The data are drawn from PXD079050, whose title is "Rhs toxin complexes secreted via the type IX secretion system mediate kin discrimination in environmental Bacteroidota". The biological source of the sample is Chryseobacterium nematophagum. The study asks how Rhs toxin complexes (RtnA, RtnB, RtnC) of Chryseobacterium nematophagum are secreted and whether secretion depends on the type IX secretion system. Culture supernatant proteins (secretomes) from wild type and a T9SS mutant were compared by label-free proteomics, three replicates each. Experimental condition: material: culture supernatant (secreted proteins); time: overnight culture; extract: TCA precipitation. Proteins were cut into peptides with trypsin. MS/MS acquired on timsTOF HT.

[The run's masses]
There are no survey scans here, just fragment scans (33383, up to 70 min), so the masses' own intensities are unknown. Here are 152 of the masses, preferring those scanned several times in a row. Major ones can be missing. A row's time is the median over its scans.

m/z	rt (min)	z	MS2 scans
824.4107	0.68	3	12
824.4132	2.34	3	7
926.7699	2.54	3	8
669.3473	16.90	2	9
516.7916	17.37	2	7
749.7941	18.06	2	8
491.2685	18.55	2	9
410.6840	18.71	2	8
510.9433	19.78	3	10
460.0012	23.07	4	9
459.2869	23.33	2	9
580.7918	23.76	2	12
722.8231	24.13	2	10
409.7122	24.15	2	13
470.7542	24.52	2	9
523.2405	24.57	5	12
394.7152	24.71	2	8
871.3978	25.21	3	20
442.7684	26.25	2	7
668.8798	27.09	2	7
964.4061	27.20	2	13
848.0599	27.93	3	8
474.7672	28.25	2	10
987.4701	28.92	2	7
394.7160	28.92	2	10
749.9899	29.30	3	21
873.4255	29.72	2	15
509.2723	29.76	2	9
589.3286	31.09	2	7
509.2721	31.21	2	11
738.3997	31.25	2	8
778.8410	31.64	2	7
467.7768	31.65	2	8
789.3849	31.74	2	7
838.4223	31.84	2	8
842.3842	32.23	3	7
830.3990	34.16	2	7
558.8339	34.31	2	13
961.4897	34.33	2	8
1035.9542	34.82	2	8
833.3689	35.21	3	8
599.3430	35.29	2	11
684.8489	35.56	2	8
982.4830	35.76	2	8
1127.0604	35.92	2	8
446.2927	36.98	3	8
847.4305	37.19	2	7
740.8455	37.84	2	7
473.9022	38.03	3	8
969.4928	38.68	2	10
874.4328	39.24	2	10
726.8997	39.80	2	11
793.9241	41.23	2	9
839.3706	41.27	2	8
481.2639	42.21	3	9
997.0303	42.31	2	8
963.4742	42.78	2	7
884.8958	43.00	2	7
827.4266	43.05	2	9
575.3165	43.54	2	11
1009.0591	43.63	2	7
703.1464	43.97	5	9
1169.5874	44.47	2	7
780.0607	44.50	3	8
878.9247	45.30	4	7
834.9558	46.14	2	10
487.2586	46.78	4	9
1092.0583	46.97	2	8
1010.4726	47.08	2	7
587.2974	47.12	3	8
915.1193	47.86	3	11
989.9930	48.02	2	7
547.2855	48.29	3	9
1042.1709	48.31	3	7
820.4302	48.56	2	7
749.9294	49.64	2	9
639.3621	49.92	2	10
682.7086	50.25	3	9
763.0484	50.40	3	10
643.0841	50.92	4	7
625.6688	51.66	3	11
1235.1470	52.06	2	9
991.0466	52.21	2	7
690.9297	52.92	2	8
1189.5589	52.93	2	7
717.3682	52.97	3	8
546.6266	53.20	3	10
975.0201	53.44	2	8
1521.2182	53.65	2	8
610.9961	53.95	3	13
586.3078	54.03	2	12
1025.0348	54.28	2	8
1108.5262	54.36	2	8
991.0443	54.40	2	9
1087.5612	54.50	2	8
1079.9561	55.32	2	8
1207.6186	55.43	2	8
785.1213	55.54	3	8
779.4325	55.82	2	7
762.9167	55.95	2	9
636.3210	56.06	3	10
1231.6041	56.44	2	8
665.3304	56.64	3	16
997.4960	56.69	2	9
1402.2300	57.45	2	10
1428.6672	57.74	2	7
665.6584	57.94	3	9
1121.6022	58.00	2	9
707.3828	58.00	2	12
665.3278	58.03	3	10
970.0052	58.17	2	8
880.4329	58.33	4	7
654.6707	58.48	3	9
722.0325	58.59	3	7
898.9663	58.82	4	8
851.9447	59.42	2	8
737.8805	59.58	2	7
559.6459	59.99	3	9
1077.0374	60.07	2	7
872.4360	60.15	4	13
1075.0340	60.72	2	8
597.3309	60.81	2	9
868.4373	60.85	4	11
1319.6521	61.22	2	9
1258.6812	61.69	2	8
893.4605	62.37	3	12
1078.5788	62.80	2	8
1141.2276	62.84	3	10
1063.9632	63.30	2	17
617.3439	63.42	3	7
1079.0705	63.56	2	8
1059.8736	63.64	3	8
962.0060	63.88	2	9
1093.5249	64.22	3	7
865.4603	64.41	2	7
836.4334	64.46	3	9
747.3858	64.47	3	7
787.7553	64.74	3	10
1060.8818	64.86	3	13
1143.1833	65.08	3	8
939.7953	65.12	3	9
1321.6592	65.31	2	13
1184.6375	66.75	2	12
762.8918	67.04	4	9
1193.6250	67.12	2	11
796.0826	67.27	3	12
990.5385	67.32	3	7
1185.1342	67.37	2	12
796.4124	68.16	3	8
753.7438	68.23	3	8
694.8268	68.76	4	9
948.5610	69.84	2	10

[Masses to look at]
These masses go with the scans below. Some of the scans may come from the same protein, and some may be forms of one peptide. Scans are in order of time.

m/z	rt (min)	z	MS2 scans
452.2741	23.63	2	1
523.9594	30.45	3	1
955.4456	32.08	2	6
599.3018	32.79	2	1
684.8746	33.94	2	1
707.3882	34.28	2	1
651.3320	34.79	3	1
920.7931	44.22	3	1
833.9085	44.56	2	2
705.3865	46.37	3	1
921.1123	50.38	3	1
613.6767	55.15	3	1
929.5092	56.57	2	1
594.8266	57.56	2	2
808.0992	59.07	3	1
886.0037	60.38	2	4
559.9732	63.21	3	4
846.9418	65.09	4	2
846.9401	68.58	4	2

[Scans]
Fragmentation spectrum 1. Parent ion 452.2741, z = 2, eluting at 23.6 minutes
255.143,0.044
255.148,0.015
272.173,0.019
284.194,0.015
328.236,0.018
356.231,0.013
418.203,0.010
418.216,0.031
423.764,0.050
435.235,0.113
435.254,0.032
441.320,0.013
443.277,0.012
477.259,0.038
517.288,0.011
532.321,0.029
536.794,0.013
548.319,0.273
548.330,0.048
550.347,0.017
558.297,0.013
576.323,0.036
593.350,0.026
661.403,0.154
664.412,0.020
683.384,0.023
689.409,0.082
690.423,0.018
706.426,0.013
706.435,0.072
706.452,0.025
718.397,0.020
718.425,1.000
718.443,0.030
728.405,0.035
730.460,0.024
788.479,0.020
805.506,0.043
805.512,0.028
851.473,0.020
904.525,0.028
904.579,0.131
Ions assigned:
272.173 → y(2) +PR
435.235 → y(3) +Y
548.319 → y(4) +L
661.403 → y(5) +L
718.425 → y(6) +G
423.764 → y(7)++ +K
356.231 → b(4)
255.143 → y(2)-NH3
328.236 → a(4)
Leading candidate: GKGLLYPR
ID confidence: 99%
From: Uncharacterized protein (D1632_15980, A0A3M7L8X8)

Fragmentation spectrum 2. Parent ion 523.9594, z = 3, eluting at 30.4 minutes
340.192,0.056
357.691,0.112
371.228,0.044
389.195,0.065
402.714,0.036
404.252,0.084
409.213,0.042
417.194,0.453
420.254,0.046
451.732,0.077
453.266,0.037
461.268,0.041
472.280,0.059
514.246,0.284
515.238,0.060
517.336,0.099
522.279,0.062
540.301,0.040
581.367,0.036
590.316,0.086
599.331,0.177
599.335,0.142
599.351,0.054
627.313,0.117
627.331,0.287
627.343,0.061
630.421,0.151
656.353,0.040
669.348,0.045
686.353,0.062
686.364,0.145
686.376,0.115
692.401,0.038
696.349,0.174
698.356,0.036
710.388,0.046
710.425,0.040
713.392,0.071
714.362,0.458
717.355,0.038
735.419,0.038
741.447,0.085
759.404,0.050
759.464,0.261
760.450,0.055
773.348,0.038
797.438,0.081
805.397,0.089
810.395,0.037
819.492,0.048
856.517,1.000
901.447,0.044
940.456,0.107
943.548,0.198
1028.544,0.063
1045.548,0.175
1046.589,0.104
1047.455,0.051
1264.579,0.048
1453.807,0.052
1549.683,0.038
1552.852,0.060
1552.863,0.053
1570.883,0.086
Ions assigned:
404.252 → y(3) +KEK
517.336 → y(4) +I
630.421 → y(5) +L
759.464 → y(6) +E
856.517 → y(7) +P
943.548 → y(8) +S
472.280 → y(8)++
417.194 → b(3) +RME
514.246 → b(4) +P
627.331 → b(5) +I
714.362 → b(6) +S
940.456 → b(8) +PE
741.447 → y(6)-H2O
371.228 → y(6)-H2O++
696.349 → b(6)-H2O
389.195 → a(3)
599.335 → a(5)
686.364 → a(6)
581.367 → internal-PELIK
Leading candidate: RMEPISPELIKEK
ID confidence: 99%
From: Peptidoglycan synthetase (D1632_14985, A0A3M7LBN4)

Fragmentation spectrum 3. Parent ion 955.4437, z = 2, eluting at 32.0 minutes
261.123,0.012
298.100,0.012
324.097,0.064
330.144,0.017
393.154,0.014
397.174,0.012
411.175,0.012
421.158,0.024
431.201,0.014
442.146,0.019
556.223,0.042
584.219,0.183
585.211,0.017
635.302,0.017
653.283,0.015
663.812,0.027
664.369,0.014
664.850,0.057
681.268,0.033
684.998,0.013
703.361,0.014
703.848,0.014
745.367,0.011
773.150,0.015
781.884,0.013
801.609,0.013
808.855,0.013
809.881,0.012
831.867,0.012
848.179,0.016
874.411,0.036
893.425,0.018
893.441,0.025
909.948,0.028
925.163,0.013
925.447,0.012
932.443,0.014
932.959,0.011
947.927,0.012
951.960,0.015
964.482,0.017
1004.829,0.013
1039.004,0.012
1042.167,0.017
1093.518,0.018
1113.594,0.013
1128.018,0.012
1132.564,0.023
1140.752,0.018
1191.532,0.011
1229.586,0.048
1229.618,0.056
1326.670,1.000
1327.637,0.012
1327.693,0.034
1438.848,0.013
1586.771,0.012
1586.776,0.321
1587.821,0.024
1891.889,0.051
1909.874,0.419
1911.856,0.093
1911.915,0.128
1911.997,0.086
Ions assigned:
893.425 → y(9)
964.482 → y(10) +A
1132.564 → y(12) +PA
1229.618 → y(13) +P
1326.670 → y(14) +P
745.367 → y(15)++ +Y
1586.776 → y(16) +P
324.097 → b(2) +YC[Carbamidomethyl]
421.158 → b(3) +P
584.219 → b(4) +Y
681.268 → b(5) +P
393.154 → a(3)
556.223 → a(4)
1909.874 → precursor
261.123 → internal-PY
Leading candidate: YC[Carbamidomethyl]PYPPPAASDTGSLSAR
ID confidence: 90%
From: Uncharacterized protein (D1632_15980, A0A3M7L8X8)

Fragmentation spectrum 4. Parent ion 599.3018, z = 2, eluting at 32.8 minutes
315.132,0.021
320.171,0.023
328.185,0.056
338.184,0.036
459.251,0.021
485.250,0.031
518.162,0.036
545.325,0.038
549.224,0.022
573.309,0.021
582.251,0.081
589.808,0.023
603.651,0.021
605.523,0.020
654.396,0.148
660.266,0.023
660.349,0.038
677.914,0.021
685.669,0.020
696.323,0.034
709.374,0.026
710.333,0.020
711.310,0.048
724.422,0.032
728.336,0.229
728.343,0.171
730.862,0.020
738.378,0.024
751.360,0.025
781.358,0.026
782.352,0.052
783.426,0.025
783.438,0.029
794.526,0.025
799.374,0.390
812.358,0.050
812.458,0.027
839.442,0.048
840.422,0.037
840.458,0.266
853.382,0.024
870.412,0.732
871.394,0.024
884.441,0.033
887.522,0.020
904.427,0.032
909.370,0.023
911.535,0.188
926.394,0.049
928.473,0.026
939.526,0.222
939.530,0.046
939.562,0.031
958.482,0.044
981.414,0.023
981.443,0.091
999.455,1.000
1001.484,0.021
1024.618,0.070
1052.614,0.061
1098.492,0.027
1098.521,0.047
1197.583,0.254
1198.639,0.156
Ions assigned:
485.250 → y(3) +YFR
728.336 → y(5) +EN
799.374 → y(6) +A
870.412 → y(7) +A
999.455 → y(8) +E
1098.521 → y(9) +V
328.185 → b(3) +VVE
710.333 → y(5)-H2O
711.310 → y(5)-NH3
781.358 → y(6)-H2O
782.352 → y(6)-NH3
853.382 → y(7)-NH3
981.443 → y(8)-H2O
696.323 → b(7)-NH3
1197.583 → precursor
315.132 → internal-AEN
Leading candidate: VVEAAENYFR
ID confidence: 99%
From: Peptidoglycan synthetase (D1632_14985, A0A3M7LBN4)
Further peaks fit a co-eluting peptide: GRLLVDEGVIK/2 at m/z 599.86, with b(6) 654.396, b(7) 783.438, b(8) 840.458, b(9) 939.526, b(10) 1052.614

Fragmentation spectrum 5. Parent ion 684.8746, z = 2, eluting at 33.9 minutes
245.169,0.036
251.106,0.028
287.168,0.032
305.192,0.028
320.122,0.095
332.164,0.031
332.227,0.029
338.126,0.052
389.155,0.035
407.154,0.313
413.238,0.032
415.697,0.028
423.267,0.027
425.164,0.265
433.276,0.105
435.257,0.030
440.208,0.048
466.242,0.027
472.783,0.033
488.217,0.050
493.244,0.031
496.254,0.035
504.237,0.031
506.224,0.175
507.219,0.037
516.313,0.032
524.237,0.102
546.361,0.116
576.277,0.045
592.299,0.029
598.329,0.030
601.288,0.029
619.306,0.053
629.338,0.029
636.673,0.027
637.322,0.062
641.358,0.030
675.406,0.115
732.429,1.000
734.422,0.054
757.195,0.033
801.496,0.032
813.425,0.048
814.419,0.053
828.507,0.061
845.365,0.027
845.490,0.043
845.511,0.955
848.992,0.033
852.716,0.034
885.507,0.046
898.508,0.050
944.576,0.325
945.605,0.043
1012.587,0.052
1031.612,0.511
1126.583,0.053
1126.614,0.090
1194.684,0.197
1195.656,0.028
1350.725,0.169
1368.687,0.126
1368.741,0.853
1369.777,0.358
Ions assigned:
332.227 → y(3) +GKK
433.276 → y(4) +T
546.361 → y(5) +I
675.406 → y(6) +E
732.429 → y(7) +G
845.511 → y(8) +I
944.576 → y(9) +V
1031.612 → y(10) +S
516.313 → y(10)++
1194.684 → y(11) +Y
641.358 → y(12)++ +S
425.164 → b(4)
524.237 → b(5) +V
637.322 → b(6) +I
320.122 → b(3)-H2O
407.154 → b(4)-H2O
506.224 → b(5)-H2O
619.306 → b(6)-H2O
1368.741 → precursor
413.238 → internal-IGEI
Leading candidate: SSYSVIGEITGKK
ID confidence: 99%
From: Carboxypeptidase Q (D1632_09880, A0A3M7LAV1)

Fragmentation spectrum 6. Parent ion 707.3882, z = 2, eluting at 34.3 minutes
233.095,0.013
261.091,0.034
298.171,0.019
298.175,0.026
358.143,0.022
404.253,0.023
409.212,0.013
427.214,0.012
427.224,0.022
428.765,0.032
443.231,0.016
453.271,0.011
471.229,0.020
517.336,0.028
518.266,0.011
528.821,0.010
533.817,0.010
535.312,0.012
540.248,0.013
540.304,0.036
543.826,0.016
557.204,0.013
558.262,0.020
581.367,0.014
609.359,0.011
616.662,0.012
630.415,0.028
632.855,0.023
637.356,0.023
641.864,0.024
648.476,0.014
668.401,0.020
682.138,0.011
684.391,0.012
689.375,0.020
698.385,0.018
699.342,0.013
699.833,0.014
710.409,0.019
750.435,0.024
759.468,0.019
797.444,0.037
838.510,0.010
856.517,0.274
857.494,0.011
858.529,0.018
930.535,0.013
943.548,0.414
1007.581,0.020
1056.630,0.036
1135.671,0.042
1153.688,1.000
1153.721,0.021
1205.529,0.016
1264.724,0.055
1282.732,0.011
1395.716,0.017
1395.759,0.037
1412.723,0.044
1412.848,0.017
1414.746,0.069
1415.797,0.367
Compared with scan 2, this peptide measures about 156.09 Da lighter. Recurring here: that scan's y(3), y(4), y(5), y(6), y(7) and y(8). Moved by the same mass: scan 2's b(4) to 358.143 (b(3) here), b(5) to 471.229 (b(4) here), b(6) to 558.262 (b(5) here).
Ions assigned:
404.253 → y(3) +KEK
517.336 → y(4) +I
630.415 → y(5) +L
759.468 → y(6) +E
856.517 → y(7) +P
428.765 → y(7)++
943.548 → y(8) +S
1056.630 → y(9) +I
528.821 → y(9)++
1153.688 → y(10) +P
1282.732 → y(11) +E
641.864 → y(11)++
261.091 → b(2) +ME
358.143 → b(3) +P
471.229 → b(4) +I
558.262 → b(5) +S
838.510 → y(7)-H2O
1135.671 → y(10)-H2O
1264.724 → y(11)-H2O
540.248 → b(5)-H2O
233.095 → a(2)
443.231 → a(4)
698.385 → precursor-H2O++
298.175 → internal-PIS
427.224 → internal-EPIS
453.271 → internal-PELI
581.367 → internal-PELIK
637.356 → internal-PISPEL
710.409 → internal-PELIKE
Leading candidate: MEPISPELIKEK
ID confidence: 99%
From: Peptidoglycan synthetase (D1632_14985, A0A3M7LBN4)

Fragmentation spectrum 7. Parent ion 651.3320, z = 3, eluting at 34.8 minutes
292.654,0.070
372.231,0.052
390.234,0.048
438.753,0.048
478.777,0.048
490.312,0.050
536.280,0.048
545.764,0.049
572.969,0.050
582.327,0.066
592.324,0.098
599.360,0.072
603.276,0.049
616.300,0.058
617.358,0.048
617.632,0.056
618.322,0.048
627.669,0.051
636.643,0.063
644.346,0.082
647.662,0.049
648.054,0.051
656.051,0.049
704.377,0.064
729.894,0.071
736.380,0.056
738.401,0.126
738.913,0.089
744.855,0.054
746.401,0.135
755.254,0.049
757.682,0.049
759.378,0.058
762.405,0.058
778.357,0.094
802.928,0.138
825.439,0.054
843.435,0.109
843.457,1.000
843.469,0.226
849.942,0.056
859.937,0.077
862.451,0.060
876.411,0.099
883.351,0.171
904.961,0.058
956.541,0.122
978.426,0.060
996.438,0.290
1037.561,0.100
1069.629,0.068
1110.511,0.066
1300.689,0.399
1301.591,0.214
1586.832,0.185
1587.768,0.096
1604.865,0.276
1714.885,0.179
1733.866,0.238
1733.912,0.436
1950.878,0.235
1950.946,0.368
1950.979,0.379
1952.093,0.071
Ions assigned:
390.234 → y(3) +KDK
617.358 → y(5) +QV
746.401 → y(6) +E
843.457 → y(7) +P
956.541 → y(8) +L
478.777 → y(8)++
1069.629 → y(9) +L
599.360 → y(10)++ +K
738.401 → y(12)++ +YD
1604.865 → y(13) +E
802.928 → y(13)++
1733.912 → y(14) +E
755.254 → b(6)
883.351 → b(7) +K
996.438 → b(8) +L
372.231 → y(3)-H2O
825.439 → y(7)-H2O
729.894 → y(12)-NH3++
1586.832 → y(13)-H2O
978.426 → b(8)-H2O
582.327 → internal-PEQVK
Leading candidate: SMEEYDKLLPEQVKDK
ID confidence: 99%
From: Carboxypeptidase Q (D1632_09880, A0A3M7LAV1)

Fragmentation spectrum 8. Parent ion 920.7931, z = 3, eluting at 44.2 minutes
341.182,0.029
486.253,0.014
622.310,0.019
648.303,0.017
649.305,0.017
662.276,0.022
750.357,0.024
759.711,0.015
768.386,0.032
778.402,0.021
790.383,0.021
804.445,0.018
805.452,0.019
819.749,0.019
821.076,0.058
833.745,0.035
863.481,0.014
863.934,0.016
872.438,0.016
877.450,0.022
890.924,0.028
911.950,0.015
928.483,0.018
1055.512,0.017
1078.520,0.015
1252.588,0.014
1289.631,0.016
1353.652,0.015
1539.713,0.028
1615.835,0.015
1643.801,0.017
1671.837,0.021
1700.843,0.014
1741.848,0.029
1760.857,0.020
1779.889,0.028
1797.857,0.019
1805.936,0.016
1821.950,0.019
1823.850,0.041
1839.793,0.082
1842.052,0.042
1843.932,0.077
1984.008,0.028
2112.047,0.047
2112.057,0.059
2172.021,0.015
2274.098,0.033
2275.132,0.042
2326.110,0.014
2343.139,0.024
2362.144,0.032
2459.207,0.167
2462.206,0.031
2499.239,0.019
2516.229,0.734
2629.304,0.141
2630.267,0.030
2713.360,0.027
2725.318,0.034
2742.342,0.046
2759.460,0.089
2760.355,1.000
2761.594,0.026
Ions assigned:
805.452 → y(7)
778.402 → y(13)++
1741.848 → y(15) +AD
1984.008 → y(17) +EI
2112.057 → y(18) +Q
2275.132 → y(19) +Y
2362.144 → y(20) +S
2459.207 → y(21) +P
2516.229 → y(22) +G
2629.304 → y(23) +I
649.305 → b(6)
2499.239 → y(22)-NH3
1823.850 → b(16)-NH3
911.950 → b(16)-H2O++
2760.355 → precursor
Leading candidate: MIGPSYQEIADKYSEKDTEMLALK
ID confidence: 90%
From: Cytochrome C (D1631_12700, A0A3M7TGM5)

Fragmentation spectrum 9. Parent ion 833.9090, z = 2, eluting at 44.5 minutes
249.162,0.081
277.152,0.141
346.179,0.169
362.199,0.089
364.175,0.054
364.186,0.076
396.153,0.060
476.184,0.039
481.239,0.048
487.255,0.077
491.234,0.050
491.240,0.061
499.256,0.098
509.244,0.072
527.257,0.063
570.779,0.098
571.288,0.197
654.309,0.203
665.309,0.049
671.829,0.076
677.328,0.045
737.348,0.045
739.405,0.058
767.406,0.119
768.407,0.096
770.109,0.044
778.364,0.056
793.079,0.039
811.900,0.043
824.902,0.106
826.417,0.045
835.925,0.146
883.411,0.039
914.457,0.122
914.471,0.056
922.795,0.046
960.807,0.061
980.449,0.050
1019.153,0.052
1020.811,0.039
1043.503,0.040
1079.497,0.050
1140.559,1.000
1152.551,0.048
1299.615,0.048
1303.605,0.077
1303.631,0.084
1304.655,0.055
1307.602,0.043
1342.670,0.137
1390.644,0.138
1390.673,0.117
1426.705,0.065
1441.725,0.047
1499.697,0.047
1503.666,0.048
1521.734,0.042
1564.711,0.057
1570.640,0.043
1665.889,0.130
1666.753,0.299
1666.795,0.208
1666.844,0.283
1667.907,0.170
Ions assigned:
362.199 → y(3) +QSK
491.240 → y(4) +E
654.309 → y(5) +Y
767.406 → y(6) +L
914.457 → y(7) +F
1043.503 → y(8) +E
1140.559 → y(9) +P
570.779 → y(9)++
1303.631 → y(10) +Y
1390.644 → y(11) +S
277.152 → b(2) +IY
364.186 → b(3) +S
527.257 → b(4) +Y
346.179 → b(3)-H2O
509.244 → b(4)-H2O
1503.666 → b(12)-NH3
249.162 → a(2)
499.256 → a(4)
824.902 → precursor-H2O++
1666.795 → precursor
487.255 → internal-PEFL
768.407 → y(6) isotope
Leading candidate: IYSYPEFLYEQSK
ID confidence: 99%
From: Peptidoglycan synthetase (D1632_14985, A0A3M7LBN4)

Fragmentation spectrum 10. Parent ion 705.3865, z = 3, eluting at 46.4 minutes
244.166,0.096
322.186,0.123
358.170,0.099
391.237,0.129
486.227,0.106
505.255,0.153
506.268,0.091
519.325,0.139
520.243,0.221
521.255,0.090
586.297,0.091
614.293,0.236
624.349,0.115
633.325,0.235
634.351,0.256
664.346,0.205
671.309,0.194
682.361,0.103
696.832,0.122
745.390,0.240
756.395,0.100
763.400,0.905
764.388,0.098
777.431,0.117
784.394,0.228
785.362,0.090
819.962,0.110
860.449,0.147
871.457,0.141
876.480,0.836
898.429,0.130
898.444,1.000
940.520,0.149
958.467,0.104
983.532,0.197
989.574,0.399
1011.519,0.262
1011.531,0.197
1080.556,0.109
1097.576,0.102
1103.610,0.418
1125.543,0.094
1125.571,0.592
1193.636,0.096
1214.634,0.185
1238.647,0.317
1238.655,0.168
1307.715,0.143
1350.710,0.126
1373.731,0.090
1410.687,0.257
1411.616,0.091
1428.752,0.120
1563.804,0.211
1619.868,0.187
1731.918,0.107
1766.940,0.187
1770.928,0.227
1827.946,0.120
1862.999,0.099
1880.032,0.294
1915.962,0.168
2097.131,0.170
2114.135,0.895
Ions assigned:
244.166 → y(2) +PK
391.237 → y(3) +F
519.325 → y(4) +K
634.351 → y(5) +D
763.400 → y(6) +E
876.480 → y(7) +I
989.574 → y(8) +L
1103.610 → y(9) +N
1766.940 → y(15)
1880.032 → y(16) +L
940.520 → y(16)++
614.293 → b(5)
671.309 → b(6) +G
784.394 → b(7) +I
898.444 → b(8) +N
1011.531 → b(9) +L
506.268 → b(9)++
1125.571 → b(10) +N
1238.655 → b(11) +L
745.390 → y(6)-H2O
1862.999 → y(16)-NH3
586.297 → a(5)
983.532 → a(9)
1097.576 → a(10)
2114.135 → precursor
520.243 → internal-EDKF
Leading candidate: AYLEHGINLNLIEDKFPK
ID confidence: 99%
From: Polyketide cyclase (D1632_11700, A0A3M7L6S2)

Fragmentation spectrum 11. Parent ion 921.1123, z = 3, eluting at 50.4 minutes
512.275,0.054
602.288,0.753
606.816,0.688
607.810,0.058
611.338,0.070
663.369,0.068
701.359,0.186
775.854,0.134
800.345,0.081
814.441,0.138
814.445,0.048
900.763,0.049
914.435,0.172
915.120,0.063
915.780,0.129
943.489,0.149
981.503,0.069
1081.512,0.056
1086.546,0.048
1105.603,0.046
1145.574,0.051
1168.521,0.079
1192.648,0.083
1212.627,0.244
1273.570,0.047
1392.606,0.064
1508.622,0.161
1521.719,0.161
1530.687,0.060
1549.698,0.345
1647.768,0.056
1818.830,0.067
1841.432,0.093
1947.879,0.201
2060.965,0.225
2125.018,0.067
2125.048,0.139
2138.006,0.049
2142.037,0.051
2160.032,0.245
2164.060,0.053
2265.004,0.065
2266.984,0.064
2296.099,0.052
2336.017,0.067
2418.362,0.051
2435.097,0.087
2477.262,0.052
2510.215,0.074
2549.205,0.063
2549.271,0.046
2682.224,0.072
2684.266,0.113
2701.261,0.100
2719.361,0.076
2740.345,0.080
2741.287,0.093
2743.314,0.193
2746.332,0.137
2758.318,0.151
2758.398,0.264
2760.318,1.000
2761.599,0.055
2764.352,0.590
Ions assigned:
602.288 → y(5)
701.359 → y(6) +V
814.441 → y(7) +L
943.489 → y(8) +E
1212.627 → y(11) +PTA
606.816 → y(11)++
981.503 → y(18)++
2125.048 → y(19) +Y
800.345 → b(7)
1549.698 → b(14)
1818.830 → b(17) +PTA
1947.879 → b(18) +E
2060.965 → b(19) +L
2160.032 → b(20) +V
2142.037 → b(20)-H2O
512.275 → internal-PTAEL
611.338 → internal-PTAELV
Leading candidate: YSGTDLYPLHDMGVPTAELVPDSQR
ID confidence: 90%
From: Carboxypeptidase Q (D1632_09880, A0A3M7LAV1)

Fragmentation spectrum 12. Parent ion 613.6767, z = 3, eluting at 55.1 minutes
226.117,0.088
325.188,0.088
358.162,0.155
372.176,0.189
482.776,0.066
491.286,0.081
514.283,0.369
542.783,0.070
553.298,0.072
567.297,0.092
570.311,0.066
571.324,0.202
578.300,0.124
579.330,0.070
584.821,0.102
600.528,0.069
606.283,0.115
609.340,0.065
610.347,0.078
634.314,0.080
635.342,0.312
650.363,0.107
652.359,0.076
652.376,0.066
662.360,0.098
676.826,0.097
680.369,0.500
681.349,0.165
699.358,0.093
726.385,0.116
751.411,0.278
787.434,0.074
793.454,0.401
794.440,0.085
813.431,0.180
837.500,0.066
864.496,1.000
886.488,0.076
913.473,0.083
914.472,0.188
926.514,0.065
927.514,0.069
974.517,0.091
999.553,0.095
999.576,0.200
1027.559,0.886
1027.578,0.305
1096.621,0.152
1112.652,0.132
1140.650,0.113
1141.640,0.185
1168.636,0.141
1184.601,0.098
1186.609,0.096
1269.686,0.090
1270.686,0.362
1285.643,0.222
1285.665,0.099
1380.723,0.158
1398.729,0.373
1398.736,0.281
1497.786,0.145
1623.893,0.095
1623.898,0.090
Ions assigned: nothing assigned
Leading candidate: unidentified

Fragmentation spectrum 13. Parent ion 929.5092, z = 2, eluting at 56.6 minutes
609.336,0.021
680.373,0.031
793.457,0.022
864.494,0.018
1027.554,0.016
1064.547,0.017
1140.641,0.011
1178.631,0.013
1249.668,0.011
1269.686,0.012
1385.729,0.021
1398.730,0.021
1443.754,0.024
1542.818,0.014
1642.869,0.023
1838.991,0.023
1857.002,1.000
Ions assigned:
1178.631 → y(10)
1249.668 → y(11) +A
1443.754 → y(13) +GH
1542.818 → y(14) +V
609.336 → b(6)
680.373 → b(7) +A
793.457 → b(8) +I
864.494 → b(9) +A
1027.554 → b(10) +Y
1140.641 → b(11) +I
1269.686 → b(12) +E
1398.730 → b(13) +E
Leading candidate: ITTVGHAIAYIEEVVN[Deamidated]K
ID confidence: 95%
From: Acyl carrier protein (acpP, A0A3M7TKA1)

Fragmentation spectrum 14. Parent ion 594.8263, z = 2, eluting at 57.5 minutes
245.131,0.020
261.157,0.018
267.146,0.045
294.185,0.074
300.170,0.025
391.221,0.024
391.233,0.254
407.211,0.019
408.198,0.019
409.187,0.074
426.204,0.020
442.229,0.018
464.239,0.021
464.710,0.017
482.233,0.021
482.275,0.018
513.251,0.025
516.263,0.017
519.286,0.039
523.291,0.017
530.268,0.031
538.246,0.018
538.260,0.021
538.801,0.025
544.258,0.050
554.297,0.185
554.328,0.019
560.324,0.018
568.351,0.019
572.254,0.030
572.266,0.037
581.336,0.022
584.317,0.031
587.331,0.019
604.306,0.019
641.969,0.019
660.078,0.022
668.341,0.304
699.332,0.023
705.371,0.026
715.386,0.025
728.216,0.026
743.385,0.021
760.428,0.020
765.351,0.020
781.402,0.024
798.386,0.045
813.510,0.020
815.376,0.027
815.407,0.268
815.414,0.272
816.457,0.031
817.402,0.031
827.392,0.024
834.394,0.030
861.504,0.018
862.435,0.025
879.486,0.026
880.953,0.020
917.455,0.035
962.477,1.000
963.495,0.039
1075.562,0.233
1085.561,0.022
Ions assigned:
294.185 → y(2) +FK
391.233 → y(3) +P
554.297 → y(4) +Y
668.341 → y(5) +N
815.407 → y(6) +F
962.477 → y(7) +F
1075.562 → y(8) +L
798.386 → y(6)-NH3
409.187 → internal-FFN
572.254 → internal-FFNY
Leading candidate: ILFFNYPFK
ID confidence: 99%
From: Carboxypeptidase Q (D1632_09880, A0A3M7LAV1)

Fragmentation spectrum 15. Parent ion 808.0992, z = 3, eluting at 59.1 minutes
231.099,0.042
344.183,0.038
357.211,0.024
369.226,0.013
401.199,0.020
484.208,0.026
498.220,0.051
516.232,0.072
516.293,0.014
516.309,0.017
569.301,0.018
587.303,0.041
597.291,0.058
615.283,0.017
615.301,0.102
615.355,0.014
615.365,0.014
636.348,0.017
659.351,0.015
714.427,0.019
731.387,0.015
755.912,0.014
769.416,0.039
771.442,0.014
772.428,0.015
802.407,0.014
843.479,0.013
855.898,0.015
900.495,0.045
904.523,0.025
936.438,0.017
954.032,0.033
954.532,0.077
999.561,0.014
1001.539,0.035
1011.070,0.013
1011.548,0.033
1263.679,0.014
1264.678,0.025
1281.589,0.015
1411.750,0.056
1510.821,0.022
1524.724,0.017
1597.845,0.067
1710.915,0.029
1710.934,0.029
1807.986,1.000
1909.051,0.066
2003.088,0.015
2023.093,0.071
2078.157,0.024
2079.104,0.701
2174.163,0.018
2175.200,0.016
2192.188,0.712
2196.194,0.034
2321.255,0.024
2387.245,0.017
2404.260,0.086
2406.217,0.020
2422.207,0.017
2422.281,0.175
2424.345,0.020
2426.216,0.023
Ions assigned:
659.351 → y(6)
772.428 → y(7) +L
999.561 → y(9) +NL
1264.678 → y(12) +GAH
1411.750 → y(13) +F
1510.821 → y(14) +V
755.912 → y(14)++
1597.845 → y(15) +S
1710.934 → y(16) +L
1807.986 → y(17) +P
954.032 → y(18)++ +V
2079.104 → y(20) +GD
2192.188 → y(21) +I
231.099 → b(2) +TE
344.183 → b(3) +I
516.232 → b(5) +GD
615.301 → b(6) +V
1011.548 → b(10)
2174.163 → y(21)-H2O
498.220 → b(5)-H2O
597.291 → b(6)-H2O
587.303 → a(6)
2422.281 → precursor
Leading candidate: TEIGDVPLSVFGAHNLLNLEGAR
ID confidence: 99%
From: Peptidoglycan synthetase (D1632_14985, A0A3M7LBN4)

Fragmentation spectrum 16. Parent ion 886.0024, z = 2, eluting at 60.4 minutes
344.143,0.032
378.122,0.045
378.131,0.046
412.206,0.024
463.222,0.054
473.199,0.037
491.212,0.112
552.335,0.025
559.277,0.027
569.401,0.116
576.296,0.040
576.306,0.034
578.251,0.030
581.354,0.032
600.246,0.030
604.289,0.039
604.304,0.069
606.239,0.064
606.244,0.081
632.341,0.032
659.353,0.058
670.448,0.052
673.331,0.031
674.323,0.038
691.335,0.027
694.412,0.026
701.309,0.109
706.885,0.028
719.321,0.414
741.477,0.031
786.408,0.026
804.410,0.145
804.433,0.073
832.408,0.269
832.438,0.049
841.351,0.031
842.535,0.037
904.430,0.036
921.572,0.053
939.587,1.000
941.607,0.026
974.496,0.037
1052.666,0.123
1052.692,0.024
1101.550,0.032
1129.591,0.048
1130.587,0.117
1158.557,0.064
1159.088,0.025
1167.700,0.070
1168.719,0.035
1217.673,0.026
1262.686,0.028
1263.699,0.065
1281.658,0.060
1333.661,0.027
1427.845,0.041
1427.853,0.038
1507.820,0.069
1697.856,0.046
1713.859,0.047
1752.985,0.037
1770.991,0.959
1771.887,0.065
Ions assigned:
463.222 → b(4)
576.306 → b(5) +L
1770.991 → precursor
Leading candidate: GYIELKELTKNIGHR
ID confidence: 30%
From: a variant or close relative of Carboxypeptidase Q (D1632_09880, A0A3M7LAV1), if the peptide is right

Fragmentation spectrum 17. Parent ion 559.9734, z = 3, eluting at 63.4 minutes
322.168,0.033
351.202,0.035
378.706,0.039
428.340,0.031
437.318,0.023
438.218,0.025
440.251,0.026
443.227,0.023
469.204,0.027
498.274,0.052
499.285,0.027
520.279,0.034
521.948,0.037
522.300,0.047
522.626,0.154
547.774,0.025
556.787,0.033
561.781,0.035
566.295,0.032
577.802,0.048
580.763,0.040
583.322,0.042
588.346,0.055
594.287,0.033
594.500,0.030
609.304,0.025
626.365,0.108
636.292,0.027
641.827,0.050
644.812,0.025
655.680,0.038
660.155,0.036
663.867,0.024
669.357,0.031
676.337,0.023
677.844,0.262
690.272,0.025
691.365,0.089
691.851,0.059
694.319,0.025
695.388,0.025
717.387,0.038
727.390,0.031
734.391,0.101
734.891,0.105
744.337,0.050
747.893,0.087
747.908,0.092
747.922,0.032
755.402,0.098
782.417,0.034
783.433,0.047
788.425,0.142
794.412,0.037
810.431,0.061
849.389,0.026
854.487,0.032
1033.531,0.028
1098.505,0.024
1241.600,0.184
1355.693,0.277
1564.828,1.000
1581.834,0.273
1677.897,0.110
Ions assigned: nothing assigned
Leading candidate: unassigned

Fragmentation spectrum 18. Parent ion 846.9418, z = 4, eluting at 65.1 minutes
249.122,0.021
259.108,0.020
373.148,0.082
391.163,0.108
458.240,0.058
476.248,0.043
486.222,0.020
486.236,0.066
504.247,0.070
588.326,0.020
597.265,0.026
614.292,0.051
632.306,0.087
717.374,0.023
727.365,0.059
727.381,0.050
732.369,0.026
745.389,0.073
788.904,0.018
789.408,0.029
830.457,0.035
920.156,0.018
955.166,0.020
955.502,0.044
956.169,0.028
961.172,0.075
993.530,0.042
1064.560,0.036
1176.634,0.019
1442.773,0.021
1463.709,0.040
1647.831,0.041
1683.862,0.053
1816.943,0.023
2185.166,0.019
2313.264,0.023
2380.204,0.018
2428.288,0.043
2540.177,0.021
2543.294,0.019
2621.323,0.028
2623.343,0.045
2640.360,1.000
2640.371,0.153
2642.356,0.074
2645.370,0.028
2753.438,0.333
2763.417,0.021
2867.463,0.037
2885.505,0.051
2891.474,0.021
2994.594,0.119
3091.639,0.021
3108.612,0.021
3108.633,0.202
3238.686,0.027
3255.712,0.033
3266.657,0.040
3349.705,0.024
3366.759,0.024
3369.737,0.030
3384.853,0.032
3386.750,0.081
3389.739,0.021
Ions assigned:
588.326 → y(5)
717.374 → y(6) +E
830.457 → y(7) +I
993.530 → y(8) +Y
1064.560 → y(9) +A
1442.773 → y(13)
2185.166 → y(20)
2313.264 → y(21) +Q
2428.288 → y(22) +D
2543.294 → y(23) +D
2640.360 → y(24) +P
2753.438 → y(25) +I
961.172 → y(26)+++ +Q
2994.594 → y(27) +I
3108.612 → y(28) +N
3255.712 → y(29) +F
391.163 → b(3) +EFN
504.247 → b(4) +I
632.306 → b(5) +Q
745.389 → b(6) +I
1463.709 → b(26)++
3238.686 → b(29) +VVN
2623.343 → y(24)-NH3
3091.639 → y(28)-NH3
259.108 → b(2)-H2O
373.148 → b(3)-H2O
486.236 → b(4)-H2O
614.292 → b(5)-H2O
727.381 → b(6)-H2O
249.122 → a(2)
Leading candidate: EFNIQIPDDQAEKITTVGHAIAYIEEVVNK
ID confidence: 99%
From: Acyl carrier protein (acpP, A0A3M7TKA1)

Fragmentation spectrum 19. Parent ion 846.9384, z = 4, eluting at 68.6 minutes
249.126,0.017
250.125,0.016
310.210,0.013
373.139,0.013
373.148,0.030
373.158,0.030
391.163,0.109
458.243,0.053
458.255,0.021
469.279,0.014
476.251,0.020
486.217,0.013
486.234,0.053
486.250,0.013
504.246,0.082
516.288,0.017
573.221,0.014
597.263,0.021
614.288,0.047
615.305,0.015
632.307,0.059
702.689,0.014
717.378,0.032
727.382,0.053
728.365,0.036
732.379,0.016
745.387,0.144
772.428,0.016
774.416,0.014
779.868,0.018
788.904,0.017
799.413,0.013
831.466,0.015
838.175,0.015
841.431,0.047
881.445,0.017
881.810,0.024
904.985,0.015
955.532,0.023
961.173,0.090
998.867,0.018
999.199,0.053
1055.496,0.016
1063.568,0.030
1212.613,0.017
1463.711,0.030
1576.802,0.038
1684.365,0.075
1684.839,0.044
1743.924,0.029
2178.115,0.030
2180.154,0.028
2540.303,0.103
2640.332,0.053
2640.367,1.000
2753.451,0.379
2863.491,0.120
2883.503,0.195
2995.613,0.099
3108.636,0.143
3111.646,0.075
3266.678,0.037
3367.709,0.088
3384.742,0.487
The same precursor as scan 18, but 3 min later. Shared peaks include that scan's b(4), b(5), b(6), y(6), y(24), y(25), y(26)+++ and y(28).
Ions assigned:
717.378 → y(6)
1743.924 → y(16)
2640.367 → y(24)
2753.451 → y(25) +I
961.173 → y(26)+++ +Q
998.867 → y(27)+++ +I
3108.636 → y(28) +N
391.163 → b(3) +EFN
504.246 → b(4) +I
632.307 → b(5) +Q
745.387 → b(6) +I
2863.491 → y(26)-H2O
373.148 → b(3)-H2O
486.234 → b(4)-H2O
614.288 → b(5)-H2O
727.382 → b(6)-H2O
728.365 → b(6)-NH3
249.126 → a(2)
476.251 → a(4)
3384.742 → precursor
469.279 → internal-NIQI
999.199 → y(27)+++ isotope
Leading candidate: EFNIQIPDDQAEKITTVGHAIAYIEEVVNK
ID confidence: 90%
From: Acyl carrier protein (acpP, A0A3M7TKA1)

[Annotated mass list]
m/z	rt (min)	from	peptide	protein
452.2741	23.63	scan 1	GKGLLYPR	Uncharacterized protein (A0A3M7L8X8)
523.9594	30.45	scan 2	RMEPISPELIKEK	Peptidoglycan synthetase (A0A3M7LBN4)
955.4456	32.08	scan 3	YC[Carbamidomethyl]PYPPPAASDTGSLSAR	Uncharacterized protein (A0A3M7L8X8)
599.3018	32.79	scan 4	VVEAAENYFR	Peptidoglycan synthetase (A0A3M7LBN4)
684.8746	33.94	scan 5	SSYSVIGEITGKK	Carboxypeptidase Q (A0A3M7LAV1)
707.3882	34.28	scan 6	MEPISPELIKEK	Peptidoglycan synthetase (A0A3M7LBN4)
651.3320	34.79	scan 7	SMEEYDKLLPEQVKDK	Carboxypeptidase Q (A0A3M7LAV1)
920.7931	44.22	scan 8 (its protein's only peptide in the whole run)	MIGPSYQEIADKYSEKDTEMLALK	Cytochrome C (A0A3M7TGM5) (rests on one peptide)
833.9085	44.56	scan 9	IYSYPEFLYEQSK	Peptidoglycan synthetase (A0A3M7LBN4)
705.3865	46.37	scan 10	AYLEHGINLNLIEDKFPK	Polyketide cyclase (A0A3M7L6S2)
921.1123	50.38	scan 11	YSGTDLYPLHDMGVPTAELVPDSQR	Carboxypeptidase Q (A0A3M7LAV1)
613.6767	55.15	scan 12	unassigned	-
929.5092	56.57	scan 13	ITTVGHAIAYIEEVVN[Deamidated]K	acpP
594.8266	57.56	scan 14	ILFFNYPFK	Carboxypeptidase Q (A0A3M7LAV1)
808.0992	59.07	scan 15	TEIGDVPLSVFGAHNLLNLEGAR	Peptidoglycan synthetase (A0A3M7LBN4)
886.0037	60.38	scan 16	GYIELKELTKNIGHR (only a guess)	a variant or close relative of Carboxypeptidase Q (A0A3M7LAV1), if the peptide is right
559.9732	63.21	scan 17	unassigned	-
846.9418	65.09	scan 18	EFNIQIPDDQAEKITTVGHAIAYIEEVVNK	acpP
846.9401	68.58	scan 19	EFNIQIPDDQAEKITTVGHAIAYIEEVVNK	acpP

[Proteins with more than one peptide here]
- Scans 1 and 3: 2 peptides of Uncharacterized protein (D1632_15980, A0A3M7L8X8). These scans cover residues 60-67 and 605-622 of its 670 residues.
- Scans 2, 4, 6, 9 and 15: 5 peptides of Peptidoglycan synthetase (D1632_14985, A0A3M7LBN4). These scans cover residues 89-101, 230-239, 259-281 and 389-401 of its 445 residues.
- Scans 5, 7, 11 and 14: 4 peptides of Carboxypeptidase Q (D1632_09880, A0A3M7LAV1). These scans cover residues 134-158, 254-266 and 390-414 of its 452 residues. Scan 16 may belong here too.
- Scans 13, 18 and 19: 2 peptides of Acyl carrier protein (acpP, A0A3M7TKA1). These scans cover residues 50-79 of its 79 residues.